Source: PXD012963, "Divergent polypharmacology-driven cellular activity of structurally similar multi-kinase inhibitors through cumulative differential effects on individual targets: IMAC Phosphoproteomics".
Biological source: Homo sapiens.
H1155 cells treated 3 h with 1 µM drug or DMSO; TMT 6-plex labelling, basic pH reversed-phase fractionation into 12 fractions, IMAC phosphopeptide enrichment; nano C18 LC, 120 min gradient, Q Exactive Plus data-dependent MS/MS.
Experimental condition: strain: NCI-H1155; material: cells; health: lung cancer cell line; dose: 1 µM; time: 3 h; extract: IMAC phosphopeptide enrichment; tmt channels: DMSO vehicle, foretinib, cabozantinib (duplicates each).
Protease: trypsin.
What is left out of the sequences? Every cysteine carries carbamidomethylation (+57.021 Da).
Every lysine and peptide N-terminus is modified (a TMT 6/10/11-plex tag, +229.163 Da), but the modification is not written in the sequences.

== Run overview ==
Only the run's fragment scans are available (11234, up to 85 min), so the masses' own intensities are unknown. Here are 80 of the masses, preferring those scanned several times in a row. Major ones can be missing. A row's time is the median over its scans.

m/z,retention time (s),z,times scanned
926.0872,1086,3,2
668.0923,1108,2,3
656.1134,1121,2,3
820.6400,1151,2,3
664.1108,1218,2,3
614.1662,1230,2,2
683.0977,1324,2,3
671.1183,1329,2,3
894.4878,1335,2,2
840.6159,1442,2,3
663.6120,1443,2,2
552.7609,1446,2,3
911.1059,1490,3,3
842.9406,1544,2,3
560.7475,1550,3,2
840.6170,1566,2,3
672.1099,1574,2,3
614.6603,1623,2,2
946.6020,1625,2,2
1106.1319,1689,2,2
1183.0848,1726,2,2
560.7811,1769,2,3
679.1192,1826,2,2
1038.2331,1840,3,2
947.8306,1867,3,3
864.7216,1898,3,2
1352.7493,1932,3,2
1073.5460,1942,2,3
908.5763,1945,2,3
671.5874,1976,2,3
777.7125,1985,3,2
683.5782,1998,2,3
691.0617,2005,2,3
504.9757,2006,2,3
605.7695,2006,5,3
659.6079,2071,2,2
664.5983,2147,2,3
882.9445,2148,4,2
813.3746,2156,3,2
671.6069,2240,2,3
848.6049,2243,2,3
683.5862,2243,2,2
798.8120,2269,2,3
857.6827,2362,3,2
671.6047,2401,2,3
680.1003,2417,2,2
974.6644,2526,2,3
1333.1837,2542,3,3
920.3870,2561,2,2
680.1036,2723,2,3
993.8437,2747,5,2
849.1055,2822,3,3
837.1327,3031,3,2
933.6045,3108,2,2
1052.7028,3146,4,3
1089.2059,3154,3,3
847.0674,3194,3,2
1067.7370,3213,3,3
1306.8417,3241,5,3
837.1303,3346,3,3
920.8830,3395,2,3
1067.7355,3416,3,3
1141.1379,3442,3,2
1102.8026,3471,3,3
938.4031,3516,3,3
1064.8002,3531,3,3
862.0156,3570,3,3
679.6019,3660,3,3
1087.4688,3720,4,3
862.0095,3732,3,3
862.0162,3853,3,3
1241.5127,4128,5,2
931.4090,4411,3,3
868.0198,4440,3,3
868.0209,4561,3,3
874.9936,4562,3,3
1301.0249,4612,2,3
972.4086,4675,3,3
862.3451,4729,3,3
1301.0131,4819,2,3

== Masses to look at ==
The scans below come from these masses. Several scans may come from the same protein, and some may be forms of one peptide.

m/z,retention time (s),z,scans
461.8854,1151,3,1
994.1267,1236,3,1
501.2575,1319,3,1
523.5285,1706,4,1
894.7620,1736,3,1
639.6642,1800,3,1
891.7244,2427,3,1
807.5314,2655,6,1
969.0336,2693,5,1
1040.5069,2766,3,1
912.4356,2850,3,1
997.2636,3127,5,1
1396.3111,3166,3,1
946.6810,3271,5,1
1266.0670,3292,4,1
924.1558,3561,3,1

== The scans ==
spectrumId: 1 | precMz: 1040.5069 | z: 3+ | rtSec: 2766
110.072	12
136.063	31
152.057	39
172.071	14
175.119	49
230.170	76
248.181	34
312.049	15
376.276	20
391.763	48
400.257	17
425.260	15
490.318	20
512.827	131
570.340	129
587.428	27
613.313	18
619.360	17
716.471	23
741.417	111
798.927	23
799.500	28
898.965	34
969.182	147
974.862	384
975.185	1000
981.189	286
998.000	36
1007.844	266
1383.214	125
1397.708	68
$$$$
Ion assignments: 175.12 y1 +R, 425.26 y3 +HL, 391.76 y4²⁺ +K, 512.83 y6²⁺ +LE, 570.34 y7²⁺ +D, 741.42 y10²⁺ +NLD, 798.93 y11²⁺ +D, 898.97 y13²⁺ +AE, 587.43 b1 +K, 716.47 b2 +E, 998.00 y15-H3PO4²⁺, 400.26 b3-H3PO4²⁺, 110.07 Imm-H, 230.17 cleaved tag
ID: KET[Phospho]ES[Phospho]EAEDNLDDLEKHLR isolated at M+1
How sure: very high

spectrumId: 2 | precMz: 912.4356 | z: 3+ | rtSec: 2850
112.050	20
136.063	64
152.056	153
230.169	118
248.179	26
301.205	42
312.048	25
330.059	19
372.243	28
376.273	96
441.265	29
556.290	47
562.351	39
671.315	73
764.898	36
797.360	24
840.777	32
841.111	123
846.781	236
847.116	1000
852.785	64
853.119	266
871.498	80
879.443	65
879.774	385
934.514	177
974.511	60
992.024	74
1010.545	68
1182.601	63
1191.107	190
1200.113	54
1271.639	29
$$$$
Ion assignments: 376.27 y1 +K, 562.35 y2 +W, 1010.55 y6, 1271.64 y9 +SSS, 871.50 y11²⁺ +LK, 301.21 b1 +A, 372.24 b2 +A, 934.51 y13-H3PO4²⁺, 992.02 y14-H3PO4²⁺, 441.27 b3-H3PO4, 556.29 b4-H3PO4, 671.32 b5-H3PO4, 879.44 precursor-H3PO4³⁺, 230.17 cleaved tag, 879.77 precursor-H3PO4³⁺ isotope
ID: AAS[Phospho]DDGS[Phospho]LKSSSPTSYWK isolated at M+1
How sure: high

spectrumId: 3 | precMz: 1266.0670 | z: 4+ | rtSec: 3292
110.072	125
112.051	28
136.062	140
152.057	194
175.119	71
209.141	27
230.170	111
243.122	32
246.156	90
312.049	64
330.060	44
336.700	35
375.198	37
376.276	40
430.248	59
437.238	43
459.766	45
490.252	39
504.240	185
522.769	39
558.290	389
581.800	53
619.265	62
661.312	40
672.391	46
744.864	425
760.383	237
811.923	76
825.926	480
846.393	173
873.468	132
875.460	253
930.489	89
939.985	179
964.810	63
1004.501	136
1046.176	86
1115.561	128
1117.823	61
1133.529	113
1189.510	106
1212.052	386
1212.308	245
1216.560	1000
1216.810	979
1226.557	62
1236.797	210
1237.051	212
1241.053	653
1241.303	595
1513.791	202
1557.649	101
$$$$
Ion assignments: 175.12 y1 +R, 246.16 y2 +A, 375.20 y3 +E, 504.24 y4 +E, 619.27 y5 +D, 846.39 y7 +NI, 1189.51 y10 +NND, 490.25 b2 +ME, 661.31 b4 +NG, 760.38 b5 +V, 873.47 b6 +L, 930.49 b7 +G, 1115.56 b9 +NA, 1513.79 b13, 825.93 b14²⁺ +H, 875.46 b15²⁺ +V, 939.99 b16²⁺ +E, 1004.50 b17²⁺ +E, 1241.30 precursor-H3PO4⁴⁺, 110.07 Imm-H, 230.17 cleaved tag
ID: MENGVLGNALEGVHVEEEEGEKT[Phospho]EDES[Phospho]LVENNDNIDEEAR isolated at M+1
How sure: very high

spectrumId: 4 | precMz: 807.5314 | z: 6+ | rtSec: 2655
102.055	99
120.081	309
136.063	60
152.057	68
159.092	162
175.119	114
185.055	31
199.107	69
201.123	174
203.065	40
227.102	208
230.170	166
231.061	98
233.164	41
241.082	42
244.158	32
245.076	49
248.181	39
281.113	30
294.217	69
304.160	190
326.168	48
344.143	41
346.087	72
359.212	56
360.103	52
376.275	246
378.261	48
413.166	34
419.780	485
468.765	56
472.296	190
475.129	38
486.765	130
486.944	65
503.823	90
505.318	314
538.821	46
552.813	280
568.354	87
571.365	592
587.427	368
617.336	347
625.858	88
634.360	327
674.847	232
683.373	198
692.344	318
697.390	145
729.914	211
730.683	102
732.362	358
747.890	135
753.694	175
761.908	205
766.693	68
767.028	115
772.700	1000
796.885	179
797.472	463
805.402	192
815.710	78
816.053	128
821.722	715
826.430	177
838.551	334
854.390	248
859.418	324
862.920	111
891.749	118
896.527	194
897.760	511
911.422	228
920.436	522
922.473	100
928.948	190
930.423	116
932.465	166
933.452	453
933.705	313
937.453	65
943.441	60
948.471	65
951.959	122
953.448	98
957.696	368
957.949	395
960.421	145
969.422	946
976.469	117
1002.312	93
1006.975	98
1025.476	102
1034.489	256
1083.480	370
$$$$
Ion assignments: 175.12 y1 +R, 304.16 y2 +E, 486.77 y8²⁺, 729.91 y10²⁺ +KE, 486.94 y10³⁺, 692.34 y15³⁺, 730.68 y16³⁺ +D, 930.42 y21³⁺, 587.43 b1 +K, 294.22 b1²⁺, 378.26 b3²⁺ +PA, 468.77 b4²⁺ +T[Phospho], 552.81 b6²⁺ +PA, 617.34 b7²⁺ +E, 674.85 b8²⁺ +D, 732.36 b9²⁺ +D, 796.89 b10²⁺ +E, 854.39 b11²⁺ +D, 969.42 b13²⁺ +DD, 1083.48 b15²⁺ +ID, 838.55 b4-H3PO4, 419.78 b4-H3PO4²⁺, 503.82 b6-H3PO4²⁺, 625.86 b8-H3PO4²⁺, 683.37 b9-H3PO4²⁺, 747.89 b10-H3PO4²⁺, 805.40 b11-H3PO4²⁺, 862.92 b12-H3PO4²⁺, 920.44 b13-H3PO4²⁺, 960.42 b13-H2O²⁺, 1034.49 b15-H3PO4²⁺, 203.07 int DD-CO, 231.06 int DD, 245.08 int ED, 344.14 int DDI, 346.09 int DDD, 360.10 int EDD, 413.17 int PAED, 475.13 int DDED, 102.06 Imm-E, 120.08 Imm-F, 230.17 cleaved tag
ID: KPAT[Phospho]PAEDDEDDDIDLFGS[Phospho]DNEEEDKEAAQLREER isolated at M+1
How sure: moderate
Other possibilities: KPAT[Phospho]PAEDDEDDDIDLFGS[Phospho]DN[Deamidated]EEEDKEAAQLREER (very low)

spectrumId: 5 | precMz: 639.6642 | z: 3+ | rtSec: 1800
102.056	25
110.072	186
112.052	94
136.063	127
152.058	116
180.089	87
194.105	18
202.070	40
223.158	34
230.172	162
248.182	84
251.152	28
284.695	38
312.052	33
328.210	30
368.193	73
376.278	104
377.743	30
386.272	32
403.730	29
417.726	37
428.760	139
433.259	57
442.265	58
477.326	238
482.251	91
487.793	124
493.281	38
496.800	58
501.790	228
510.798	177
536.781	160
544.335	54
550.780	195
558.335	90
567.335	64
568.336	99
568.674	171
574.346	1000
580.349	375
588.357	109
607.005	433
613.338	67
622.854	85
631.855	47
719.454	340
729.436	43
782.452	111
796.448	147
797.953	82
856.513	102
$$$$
Ion assignments: 376.28 y1 +K, 477.33 y2 +T, 719.45 y4 +LE, 856.51 y5 +H, 428.76 y5²⁺, 493.28 y6²⁺ +E, 386.27 b1 +R, 588.36 y3-H2O, 284.70 b3-H3PO4²⁺, 368.19 b4-H3PO4²⁺, 417.73 b5-H3PO4²⁺, 482.25 b6-H3PO4²⁺, 550.78 b7-H3PO4²⁺, 607.01 precursor-H3PO4³⁺, 102.06 Imm-E, 110.07 Imm-H, 230.17 cleaved tag
ID: RS[Phospho]LS[Phospho]VEHLETK
How sure: high

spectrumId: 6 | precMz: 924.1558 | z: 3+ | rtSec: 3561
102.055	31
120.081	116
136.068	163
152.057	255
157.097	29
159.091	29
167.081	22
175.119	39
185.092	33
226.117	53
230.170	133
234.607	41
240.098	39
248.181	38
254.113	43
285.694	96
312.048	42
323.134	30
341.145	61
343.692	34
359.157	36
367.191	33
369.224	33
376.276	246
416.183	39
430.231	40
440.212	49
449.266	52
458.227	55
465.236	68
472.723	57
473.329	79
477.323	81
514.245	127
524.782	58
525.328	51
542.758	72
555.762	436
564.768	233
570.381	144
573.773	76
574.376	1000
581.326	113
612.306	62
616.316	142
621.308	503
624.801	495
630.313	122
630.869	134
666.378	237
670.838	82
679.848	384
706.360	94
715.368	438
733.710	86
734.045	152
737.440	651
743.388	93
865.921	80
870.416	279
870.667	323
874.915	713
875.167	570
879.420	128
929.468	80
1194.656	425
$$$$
Ion assignments: 376.28 y1 +K, 477.32 y2 +T, 574.38 y3 +P, 737.44 y4 +Y, 369.22 y4²⁺, 1194.66 y9, 416.18 b4²⁺, 472.72 b5²⁺ +L, 573.77 b7²⁺ +TT, 630.31 b8²⁺ +L, 679.85 b9²⁺ +V, 715.37 b10²⁺ +A, 367.19 b4-H3PO4²⁺, 514.25 b6-H2O²⁺, 524.78 b7-H3PO4²⁺, 564.77 b7-H2O²⁺, 581.33 b8-H3PO4²⁺, 621.31 b8-H2O²⁺, 670.84 b9-H2O²⁺, 666.38 b10-H3PO4²⁺, 706.36 b10-H2O²⁺, 157.10 int PS-CO, 167.08 int PS-H2O, 185.09 int PS, 359.16 int PSSS, 458.23 int PSSSV, 120.08 Imm-F, 230.17 cleaved tag
ID: RYS[Phospho]DLTTLVAFPSSSVYPTK
How sure: high

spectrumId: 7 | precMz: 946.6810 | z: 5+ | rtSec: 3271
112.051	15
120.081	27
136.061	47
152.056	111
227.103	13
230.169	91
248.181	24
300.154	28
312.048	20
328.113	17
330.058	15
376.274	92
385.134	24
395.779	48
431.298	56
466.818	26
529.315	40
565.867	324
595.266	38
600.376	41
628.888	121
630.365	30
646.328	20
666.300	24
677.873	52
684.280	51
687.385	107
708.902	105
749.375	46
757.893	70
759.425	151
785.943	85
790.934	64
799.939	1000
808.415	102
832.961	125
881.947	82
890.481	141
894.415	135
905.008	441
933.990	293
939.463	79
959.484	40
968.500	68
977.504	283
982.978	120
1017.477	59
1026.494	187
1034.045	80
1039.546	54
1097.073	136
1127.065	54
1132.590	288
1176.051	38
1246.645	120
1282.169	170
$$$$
Ion assignments: 376.27 y1 +K, 395.78 y3²⁺ +GK, 431.30 y4²⁺ +A, 466.82 y5²⁺ +A, 565.87 y7²⁺ +PT, 677.87 y9²⁺ +GS[Phospho], 757.89 y10²⁺ +C, 808.42 y11²⁺ +T, 881.95 y12²⁺ +F, 939.46 y13²⁺ +D, 982.98 y14²⁺ +S, 1026.49 y15²⁺ +S, 529.32 b3 +EGI, 630.37 b4 +T, 687.39 b5 +G, 799.94 b12²⁺, 905.01 b14²⁺ +PI, 1097.07 b18²⁺, 1132.59 b19²⁺ +A, 1246.65 b21²⁺ +ID, 1282.17 b22²⁺ +A, 600.38 y8-H3PO4²⁺, 628.89 y9-H3PO4²⁺, 708.90 y10-H3PO4²⁺, 749.38 y10-NH3²⁺, 759.43 y11-H3PO4²⁺, 832.96 y12-H3PO4²⁺, 890.48 y13-H3PO4²⁺, 933.99 y14-H3PO4²⁺, 977.50 y15-H3PO4²⁺, 1034.05 y16-H3PO4²⁺, 790.93 b12-H2O²⁺, 300.15 int DAI, 328.11 int PDD, 385.13 int GPDD, 595.27 int PIGPDD, 120.08 Imm-F, 230.17 cleaved tag
ID: EGITGPPADSSKPIGPDDAIDALSSDFTCGS[Phospho]PTAAGKK isolated at M+2
How sure: very high

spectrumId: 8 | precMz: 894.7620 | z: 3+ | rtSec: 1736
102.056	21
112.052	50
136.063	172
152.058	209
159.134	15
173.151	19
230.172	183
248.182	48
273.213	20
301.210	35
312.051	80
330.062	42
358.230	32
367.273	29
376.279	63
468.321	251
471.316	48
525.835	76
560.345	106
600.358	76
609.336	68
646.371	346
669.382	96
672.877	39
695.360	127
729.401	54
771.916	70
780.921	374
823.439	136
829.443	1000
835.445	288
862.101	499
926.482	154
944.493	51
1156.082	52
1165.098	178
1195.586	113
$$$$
Ion assignments: 376.28 y1 +K, 367.27 y2²⁺ +K, 468.32 y4²⁺ +TT, 525.84 y5²⁺ +D, 609.34 y6²⁺ +S[Phospho], 695.36 y8²⁺ +GD, 301.21 b1 +A, 358.23 b2 +G, 471.32 b3 +L, 600.36 b4 +E, 560.35 y6-H3PO4²⁺, 646.37 y8-H3PO4²⁺, 780.92 y11-H3PO4²⁺, 669.38 b5-H3PO4, 926.48 b8-H3PO4, 1195.59 b11-H3PO4, 273.21 a1, 862.10 precursor-H3PO4³⁺, 102.06 Imm-E, 230.17 cleaved tag
ID: AGLES[Phospho]GAEPGDGDS[Phospho]DTTKK
How sure: high

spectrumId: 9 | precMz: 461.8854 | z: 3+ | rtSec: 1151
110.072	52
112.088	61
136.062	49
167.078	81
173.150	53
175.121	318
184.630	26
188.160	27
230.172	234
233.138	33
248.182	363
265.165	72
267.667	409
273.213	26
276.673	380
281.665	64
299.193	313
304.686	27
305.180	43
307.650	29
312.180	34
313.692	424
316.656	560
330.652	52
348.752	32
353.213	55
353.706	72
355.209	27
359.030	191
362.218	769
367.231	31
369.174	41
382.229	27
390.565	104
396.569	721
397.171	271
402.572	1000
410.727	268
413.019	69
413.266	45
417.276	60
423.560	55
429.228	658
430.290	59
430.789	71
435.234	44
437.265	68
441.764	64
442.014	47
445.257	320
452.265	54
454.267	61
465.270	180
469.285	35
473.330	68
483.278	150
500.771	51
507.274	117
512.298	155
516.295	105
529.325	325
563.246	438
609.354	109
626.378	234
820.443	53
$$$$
Ion assignments: 175.12 y1 +R, 529.33 y4 +PTR, 265.17 y4²⁺, 626.38 y5 +P, 313.69 y5²⁺, 362.22 y6²⁺ +P, 397.17 b1 +S[Phospho], 512.30 y4-NH3, 609.35 y5-NH3, 304.69 y5-H2O²⁺, 305.18 y5-NH3²⁺, 353.21 y6-H2O²⁺, 353.71 y6-NH3²⁺, 445.26 y8-H3PO4²⁺, 563.25 b3-H3PO4, 369.17 a1, 429.23 precursor-H3PO4³⁺, 355.21 int PTR, 452.27 int PPTR, 112.09 Imm-R-NH3, 230.17 cleaved tag
ID: S[Phospho]PS[Phospho]PPPTRR
How sure: moderate

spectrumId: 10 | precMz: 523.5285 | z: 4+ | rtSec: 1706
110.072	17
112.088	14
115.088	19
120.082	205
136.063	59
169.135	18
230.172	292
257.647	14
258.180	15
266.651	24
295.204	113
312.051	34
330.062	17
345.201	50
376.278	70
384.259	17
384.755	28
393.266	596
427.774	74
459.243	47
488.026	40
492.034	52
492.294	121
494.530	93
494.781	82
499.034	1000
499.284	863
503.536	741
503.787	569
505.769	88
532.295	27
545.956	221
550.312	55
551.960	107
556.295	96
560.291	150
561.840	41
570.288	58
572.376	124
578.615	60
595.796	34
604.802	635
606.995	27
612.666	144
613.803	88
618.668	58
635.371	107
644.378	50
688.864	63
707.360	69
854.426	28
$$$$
Ion assignments: 376.28 y1 +K, 295.20 y3²⁺ +GR, 393.27 y5²⁺ +PV, 345.20 b1 +D, 459.24 b2 +N, 560.29 b3 +T, 707.36 b4 +F, 854.43 b5 +F, 505.77 b6²⁺ +R, 570.29 b7²⁺ +E, 258.18 y2-NH3²⁺, 572.38 y3-NH3, 384.76 y5-NH3²⁺, 427.77 y6-H3PO4²⁺, 492.29 y7-H3PO4²⁺, 604.80 b8-H3PO4²⁺, 532.30 a3, 499.03 precursor-H3PO4⁴⁺, 112.09 Imm-R-NH3, 120.08 Imm-F, 230.17 cleaved tag, 499.28 precursor-H3PO4⁴⁺ isotope
ID: DNTFFRES[Phospho]PVGRK
How sure: very high

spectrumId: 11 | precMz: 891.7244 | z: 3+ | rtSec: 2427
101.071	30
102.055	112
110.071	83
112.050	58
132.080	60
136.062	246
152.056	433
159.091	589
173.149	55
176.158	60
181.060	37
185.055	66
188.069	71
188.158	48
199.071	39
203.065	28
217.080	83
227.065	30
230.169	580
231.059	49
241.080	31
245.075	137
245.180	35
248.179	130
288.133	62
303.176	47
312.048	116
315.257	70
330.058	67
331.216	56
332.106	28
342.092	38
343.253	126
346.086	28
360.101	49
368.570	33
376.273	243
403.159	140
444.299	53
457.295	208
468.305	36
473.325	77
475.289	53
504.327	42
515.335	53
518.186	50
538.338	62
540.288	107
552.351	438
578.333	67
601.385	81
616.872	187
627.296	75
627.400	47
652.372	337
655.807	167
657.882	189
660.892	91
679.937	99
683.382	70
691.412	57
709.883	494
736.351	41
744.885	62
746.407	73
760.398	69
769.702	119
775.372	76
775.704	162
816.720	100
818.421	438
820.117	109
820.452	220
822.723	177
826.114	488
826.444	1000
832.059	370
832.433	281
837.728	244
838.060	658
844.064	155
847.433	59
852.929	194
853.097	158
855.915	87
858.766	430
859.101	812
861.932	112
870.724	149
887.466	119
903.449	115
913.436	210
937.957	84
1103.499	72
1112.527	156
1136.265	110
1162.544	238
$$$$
Ion assignments: 343.25 b1 +L, 457.30 b2 +N, 652.37 b7²⁺, 709.88 b8²⁺ +D, 1103.50 b15²⁺, 288.13 y2-CH4SO, 403.16 y3-CH4SO, 518.19 y4-CH4SO, 315.26 a1, 159.09 Imm-W, 230.17 cleaved tag
ID: LNPYKNDDTDS[Phospho]TSTDDM[Oxidation]W isolated at M+1
How sure: very low
Other possibilities: LNPYKNDDTDSTS[Phospho]TDDM[Oxidation]W isolated at M+1 (very low); LNPYKNDDTDST[Phospho]STDDM[Oxidation]W isolated at M+1 (very low)

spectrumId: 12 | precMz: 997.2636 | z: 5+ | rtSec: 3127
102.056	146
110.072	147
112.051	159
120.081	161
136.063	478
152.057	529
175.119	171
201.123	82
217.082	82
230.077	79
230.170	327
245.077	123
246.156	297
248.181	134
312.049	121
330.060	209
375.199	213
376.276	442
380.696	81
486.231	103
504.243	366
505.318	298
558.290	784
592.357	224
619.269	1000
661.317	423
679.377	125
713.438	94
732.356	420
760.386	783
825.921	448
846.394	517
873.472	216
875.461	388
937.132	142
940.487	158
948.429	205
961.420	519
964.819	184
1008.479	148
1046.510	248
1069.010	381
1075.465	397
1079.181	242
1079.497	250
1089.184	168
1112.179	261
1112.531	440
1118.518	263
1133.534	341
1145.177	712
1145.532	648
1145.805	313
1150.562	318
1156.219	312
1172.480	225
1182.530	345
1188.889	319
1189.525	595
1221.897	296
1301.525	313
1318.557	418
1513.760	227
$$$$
Ion assignments: 175.12 y1 +R, 246.16 y2 +A, 375.20 y3 +E, 504.24 y4 +E, 619.27 y5 +D, 732.36 y6 +I, 846.39 y7 +N, 961.42 y8 +D, 1075.47 y9 +N, 1189.53 y10 +N, 1318.56 y11 +E, 661.32 b4, 760.39 b5 +V, 873.47 b6 +L, 1513.76 b13, 825.92 b14²⁺ +H, 875.46 b15²⁺ +V, 1069.01 b18²⁺ +EEE, 1133.53 b19²⁺ +E, 937.13 b22³⁺ +GEK, 486.23 y4-H2O, 1172.48 y10-NH3, 1301.53 y11-NH3, 217.08 int ED-CO, 230.08 int ND, 245.08 int ED, 102.06 Imm-E, 110.07 Imm-H, 230.17 cleaved tag
ID: MENGVLGNALEGVHVEEEEGEKTEDES[Phospho]LVENNDNIDEEAR isolated at M+2
How sure: moderate
Other possibilities: MENGVLGNALEGVHVEEEEGEKT[Phospho]EDESLVENNDNIDEEAR isolated at M+2 (very low)

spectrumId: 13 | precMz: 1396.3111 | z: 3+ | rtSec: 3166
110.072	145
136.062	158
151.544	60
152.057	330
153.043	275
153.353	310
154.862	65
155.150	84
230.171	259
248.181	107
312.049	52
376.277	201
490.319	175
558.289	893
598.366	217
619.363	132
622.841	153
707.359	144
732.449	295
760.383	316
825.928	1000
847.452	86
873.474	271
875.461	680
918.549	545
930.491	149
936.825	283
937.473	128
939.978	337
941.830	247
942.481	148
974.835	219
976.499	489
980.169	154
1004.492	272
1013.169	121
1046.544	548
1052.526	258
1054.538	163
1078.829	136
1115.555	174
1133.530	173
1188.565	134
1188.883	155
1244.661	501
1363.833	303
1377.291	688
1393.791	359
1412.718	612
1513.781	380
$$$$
Ion assignments: 760.38 b5, 873.47 b6 +L, 930.49 b7 +G, 1115.56 b9 +NA, 1513.78 b13, 825.93 b14²⁺ +H, 875.46 b15²⁺ +V, 939.98 b16²⁺ +E, 1004.49 b17²⁺ +E, 1133.53 b19²⁺ +EE, 110.07 Imm-H, 230.17 cleaved tag
ID: MENGVLGNALEGVHVEEEEGEKTEDESLVENNDN
How sure: high

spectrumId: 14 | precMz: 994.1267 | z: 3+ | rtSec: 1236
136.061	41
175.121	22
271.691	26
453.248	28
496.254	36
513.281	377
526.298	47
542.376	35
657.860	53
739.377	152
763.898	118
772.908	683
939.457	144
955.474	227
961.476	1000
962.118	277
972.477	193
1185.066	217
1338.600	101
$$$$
Ion assignments: 175.12 y1 +R, 513.28 y5, 739.38 y7 +PE, 939.46 y9 +AE, 542.38 b2 +RR, 271.69 b2²⁺, 526.30 b7²⁺, 772.91 b12²⁺, 496.25 y5-NH3, 1338.60 y14-H3PO4, 657.86 b10-H2O²⁺, 763.90 b12-H2O²⁺, 972.48 b17-H3PO4²⁺, 961.48 precursor-H3PO4³⁺
ID: RREEGPPPPSPDGAS[Phospho]SDAEPEPPSGR
How sure: very low
Other possibilities: RREEGPPPPSPDGASS[Phospho]DAEPEPPSGR (very low); RREEGPPPPS[Phospho]PDGASSDAEPEPPSGR (very low)

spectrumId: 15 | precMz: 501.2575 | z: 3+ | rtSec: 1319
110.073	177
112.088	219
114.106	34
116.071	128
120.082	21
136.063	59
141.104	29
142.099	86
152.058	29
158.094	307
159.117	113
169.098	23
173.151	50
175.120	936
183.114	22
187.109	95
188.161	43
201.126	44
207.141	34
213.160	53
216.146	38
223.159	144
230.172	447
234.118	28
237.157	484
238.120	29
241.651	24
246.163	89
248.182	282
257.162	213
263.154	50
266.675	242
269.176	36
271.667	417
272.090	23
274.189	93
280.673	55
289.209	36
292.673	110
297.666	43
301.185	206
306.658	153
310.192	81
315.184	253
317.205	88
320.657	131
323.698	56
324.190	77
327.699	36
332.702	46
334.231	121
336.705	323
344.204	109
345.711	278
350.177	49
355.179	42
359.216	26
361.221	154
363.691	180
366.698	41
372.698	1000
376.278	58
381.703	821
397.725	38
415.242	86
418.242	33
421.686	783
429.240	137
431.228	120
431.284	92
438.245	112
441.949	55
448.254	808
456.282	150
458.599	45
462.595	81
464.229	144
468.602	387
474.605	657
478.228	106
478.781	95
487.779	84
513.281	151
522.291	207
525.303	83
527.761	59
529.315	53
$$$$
Ion assignments: 175.12 y1 +R, 274.19 y2 +V, 361.22 y3 +S, 448.25 y4 +S, 317.21 b1 +S, 237.16 b2²⁺ +R, 320.66 b3²⁺ +S[Phospho], 421.69 b5²⁺ +SD, 478.23 b6²⁺ +I, 527.76 b7²⁺ +V, 158.09 y1-NH3, 257.16 y2-NH3, 431.23 y4-NH3, 529.32 y5-H2O, 456.28 b2-NH3, 271.67 b3-H3PO4²⁺, 315.18 b4-H3PO4²⁺, 372.70 b5-H3PO4²⁺, 429.24 b6-H3PO4²⁺, 522.29 b8-H3PO4²⁺, 289.21 a1, 468.60 precursor-H3PO4³⁺, 169.10 int VS-H2O, 187.11 int VS, 213.16 int IV, 112.09 Imm-R-NH3, 230.17 cleaved tag
ID: SRS[Phospho]SDIVSSVR
How sure: low
Other possibilities: SRSS[Phospho]DIVSSVR (very low)

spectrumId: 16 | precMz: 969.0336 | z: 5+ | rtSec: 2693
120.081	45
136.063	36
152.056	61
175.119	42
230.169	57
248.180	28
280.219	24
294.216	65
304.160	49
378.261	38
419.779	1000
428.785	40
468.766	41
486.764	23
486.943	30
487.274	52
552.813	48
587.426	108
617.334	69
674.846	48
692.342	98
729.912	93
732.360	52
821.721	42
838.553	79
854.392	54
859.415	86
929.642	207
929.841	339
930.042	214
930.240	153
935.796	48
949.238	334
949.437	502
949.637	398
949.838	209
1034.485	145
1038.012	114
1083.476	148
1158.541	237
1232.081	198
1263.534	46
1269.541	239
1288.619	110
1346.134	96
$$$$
Ion assignments: 175.12 y1 +R, 304.16 y2 +E, 486.76 y8²⁺, 729.91 y10²⁺ +KE, 486.94 y10³⁺, 1038.01 y15²⁺, 692.34 y15³⁺, 587.43 b1 +K, 294.22 b1²⁺, 378.26 b3²⁺ +PA, 468.77 b4²⁺ +T[Phospho], 552.81 b6²⁺ +PA, 617.33 b7²⁺ +E, 674.85 b8²⁺ +D, 732.36 b9²⁺ +D, 854.39 b11²⁺ +ED, 1083.48 b15²⁺, 1158.54 y18-H3PO4²⁺, 1232.08 y19-H3PO4²⁺, 1288.62 y20-H3PO4²⁺, 1346.13 y21-H3PO4²⁺, 838.55 b4-H3PO4, 419.78 b4-H3PO4²⁺, 1034.49 b15-H3PO4²⁺, 120.08 Imm-F, 230.17 cleaved tag, 487.27 y10³⁺ isotope
ID: KPAT[Phospho]PAEDDEDDDIDLFGS[Phospho]DNEEEDKEAAQLREER isolated at M+2
How sure: very high

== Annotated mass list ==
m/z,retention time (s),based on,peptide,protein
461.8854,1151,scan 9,S[Phospho]PS[Phospho]PPPTRR (uncertain),"SRRM1, if the peptide is right"
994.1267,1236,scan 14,RREEGPPPPSPDGAS[Phospho]SDAEPEPPSGR (site uncertain),SMC4
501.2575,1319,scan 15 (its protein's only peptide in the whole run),SRS[Phospho]SDIVSSVR (site uncertain),GAPVD1 (rests on one peptide)
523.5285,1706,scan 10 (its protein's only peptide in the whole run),DNTFFRES[Phospho]PVGRK,PPHLN1 (rests on one peptide)
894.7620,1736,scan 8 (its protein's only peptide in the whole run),AGLES[Phospho]GAEPGDGDS[Phospho]DTTKK,DKC1 (rests on one peptide)
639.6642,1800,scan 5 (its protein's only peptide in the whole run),RS[Phospho]LS[Phospho]VEHLETK,PTPN3 (rests on one peptide)
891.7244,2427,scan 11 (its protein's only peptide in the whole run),LNPYKNDDTDS[Phospho]TSTDDM[Oxidation]W isolated at M+1 (only a guess),"PPM1A, if the peptide is right (rests on one peptide)"
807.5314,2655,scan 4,KPAT[Phospho]PAEDDEDDDIDLFGS[Phospho]DNEEEDKEAAQLREER isolated at M+1 (uncertain),EEF1D
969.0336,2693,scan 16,KPAT[Phospho]PAEDDEDDDIDLFGS[Phospho]DNEEEDKEAAQLREER isolated at M+2,EEF1D
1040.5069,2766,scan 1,KET[Phospho]ES[Phospho]EAEDNLDDLEKHLR isolated at M+1,SRRM1
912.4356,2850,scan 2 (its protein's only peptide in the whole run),AAS[Phospho]DDGS[Phospho]LKSSSPTSYWK isolated at M+1,MYO18A (rests on one peptide)
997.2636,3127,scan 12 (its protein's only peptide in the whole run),MENGVLGNALEGVHVEEEEGEKTEDES[Phospho]LVENNDNIDEEAR isolated at M+2 (site uncertain),NASP (rests on one peptide)
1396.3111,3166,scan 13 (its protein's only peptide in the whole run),MENGVLGNALEGVHVEEEEGEKTEDESLVENNDN,NASP (rests on one peptide)
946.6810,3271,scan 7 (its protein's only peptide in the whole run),EGITGPPADSSKPIGPDDAIDALSSDFTCGS[Phospho]PTAAGKK isolated at M+2,CAST (rests on one peptide)
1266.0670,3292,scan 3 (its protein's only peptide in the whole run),MENGVLGNALEGVHVEEEEGEKT[Phospho]EDES[Phospho]LVENNDNIDEEAR isolated at M+1,NASP (rests on one peptide)
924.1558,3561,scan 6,RYS[Phospho]DLTTLVAFPSSSVYPTK,MCM3

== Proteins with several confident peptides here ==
- Scans 3, 12 and 13: 2 peptides of Nuclear autoantigenic sperm protein (NASP, P49321). These scans cover residues 101-140 of its 788 residues.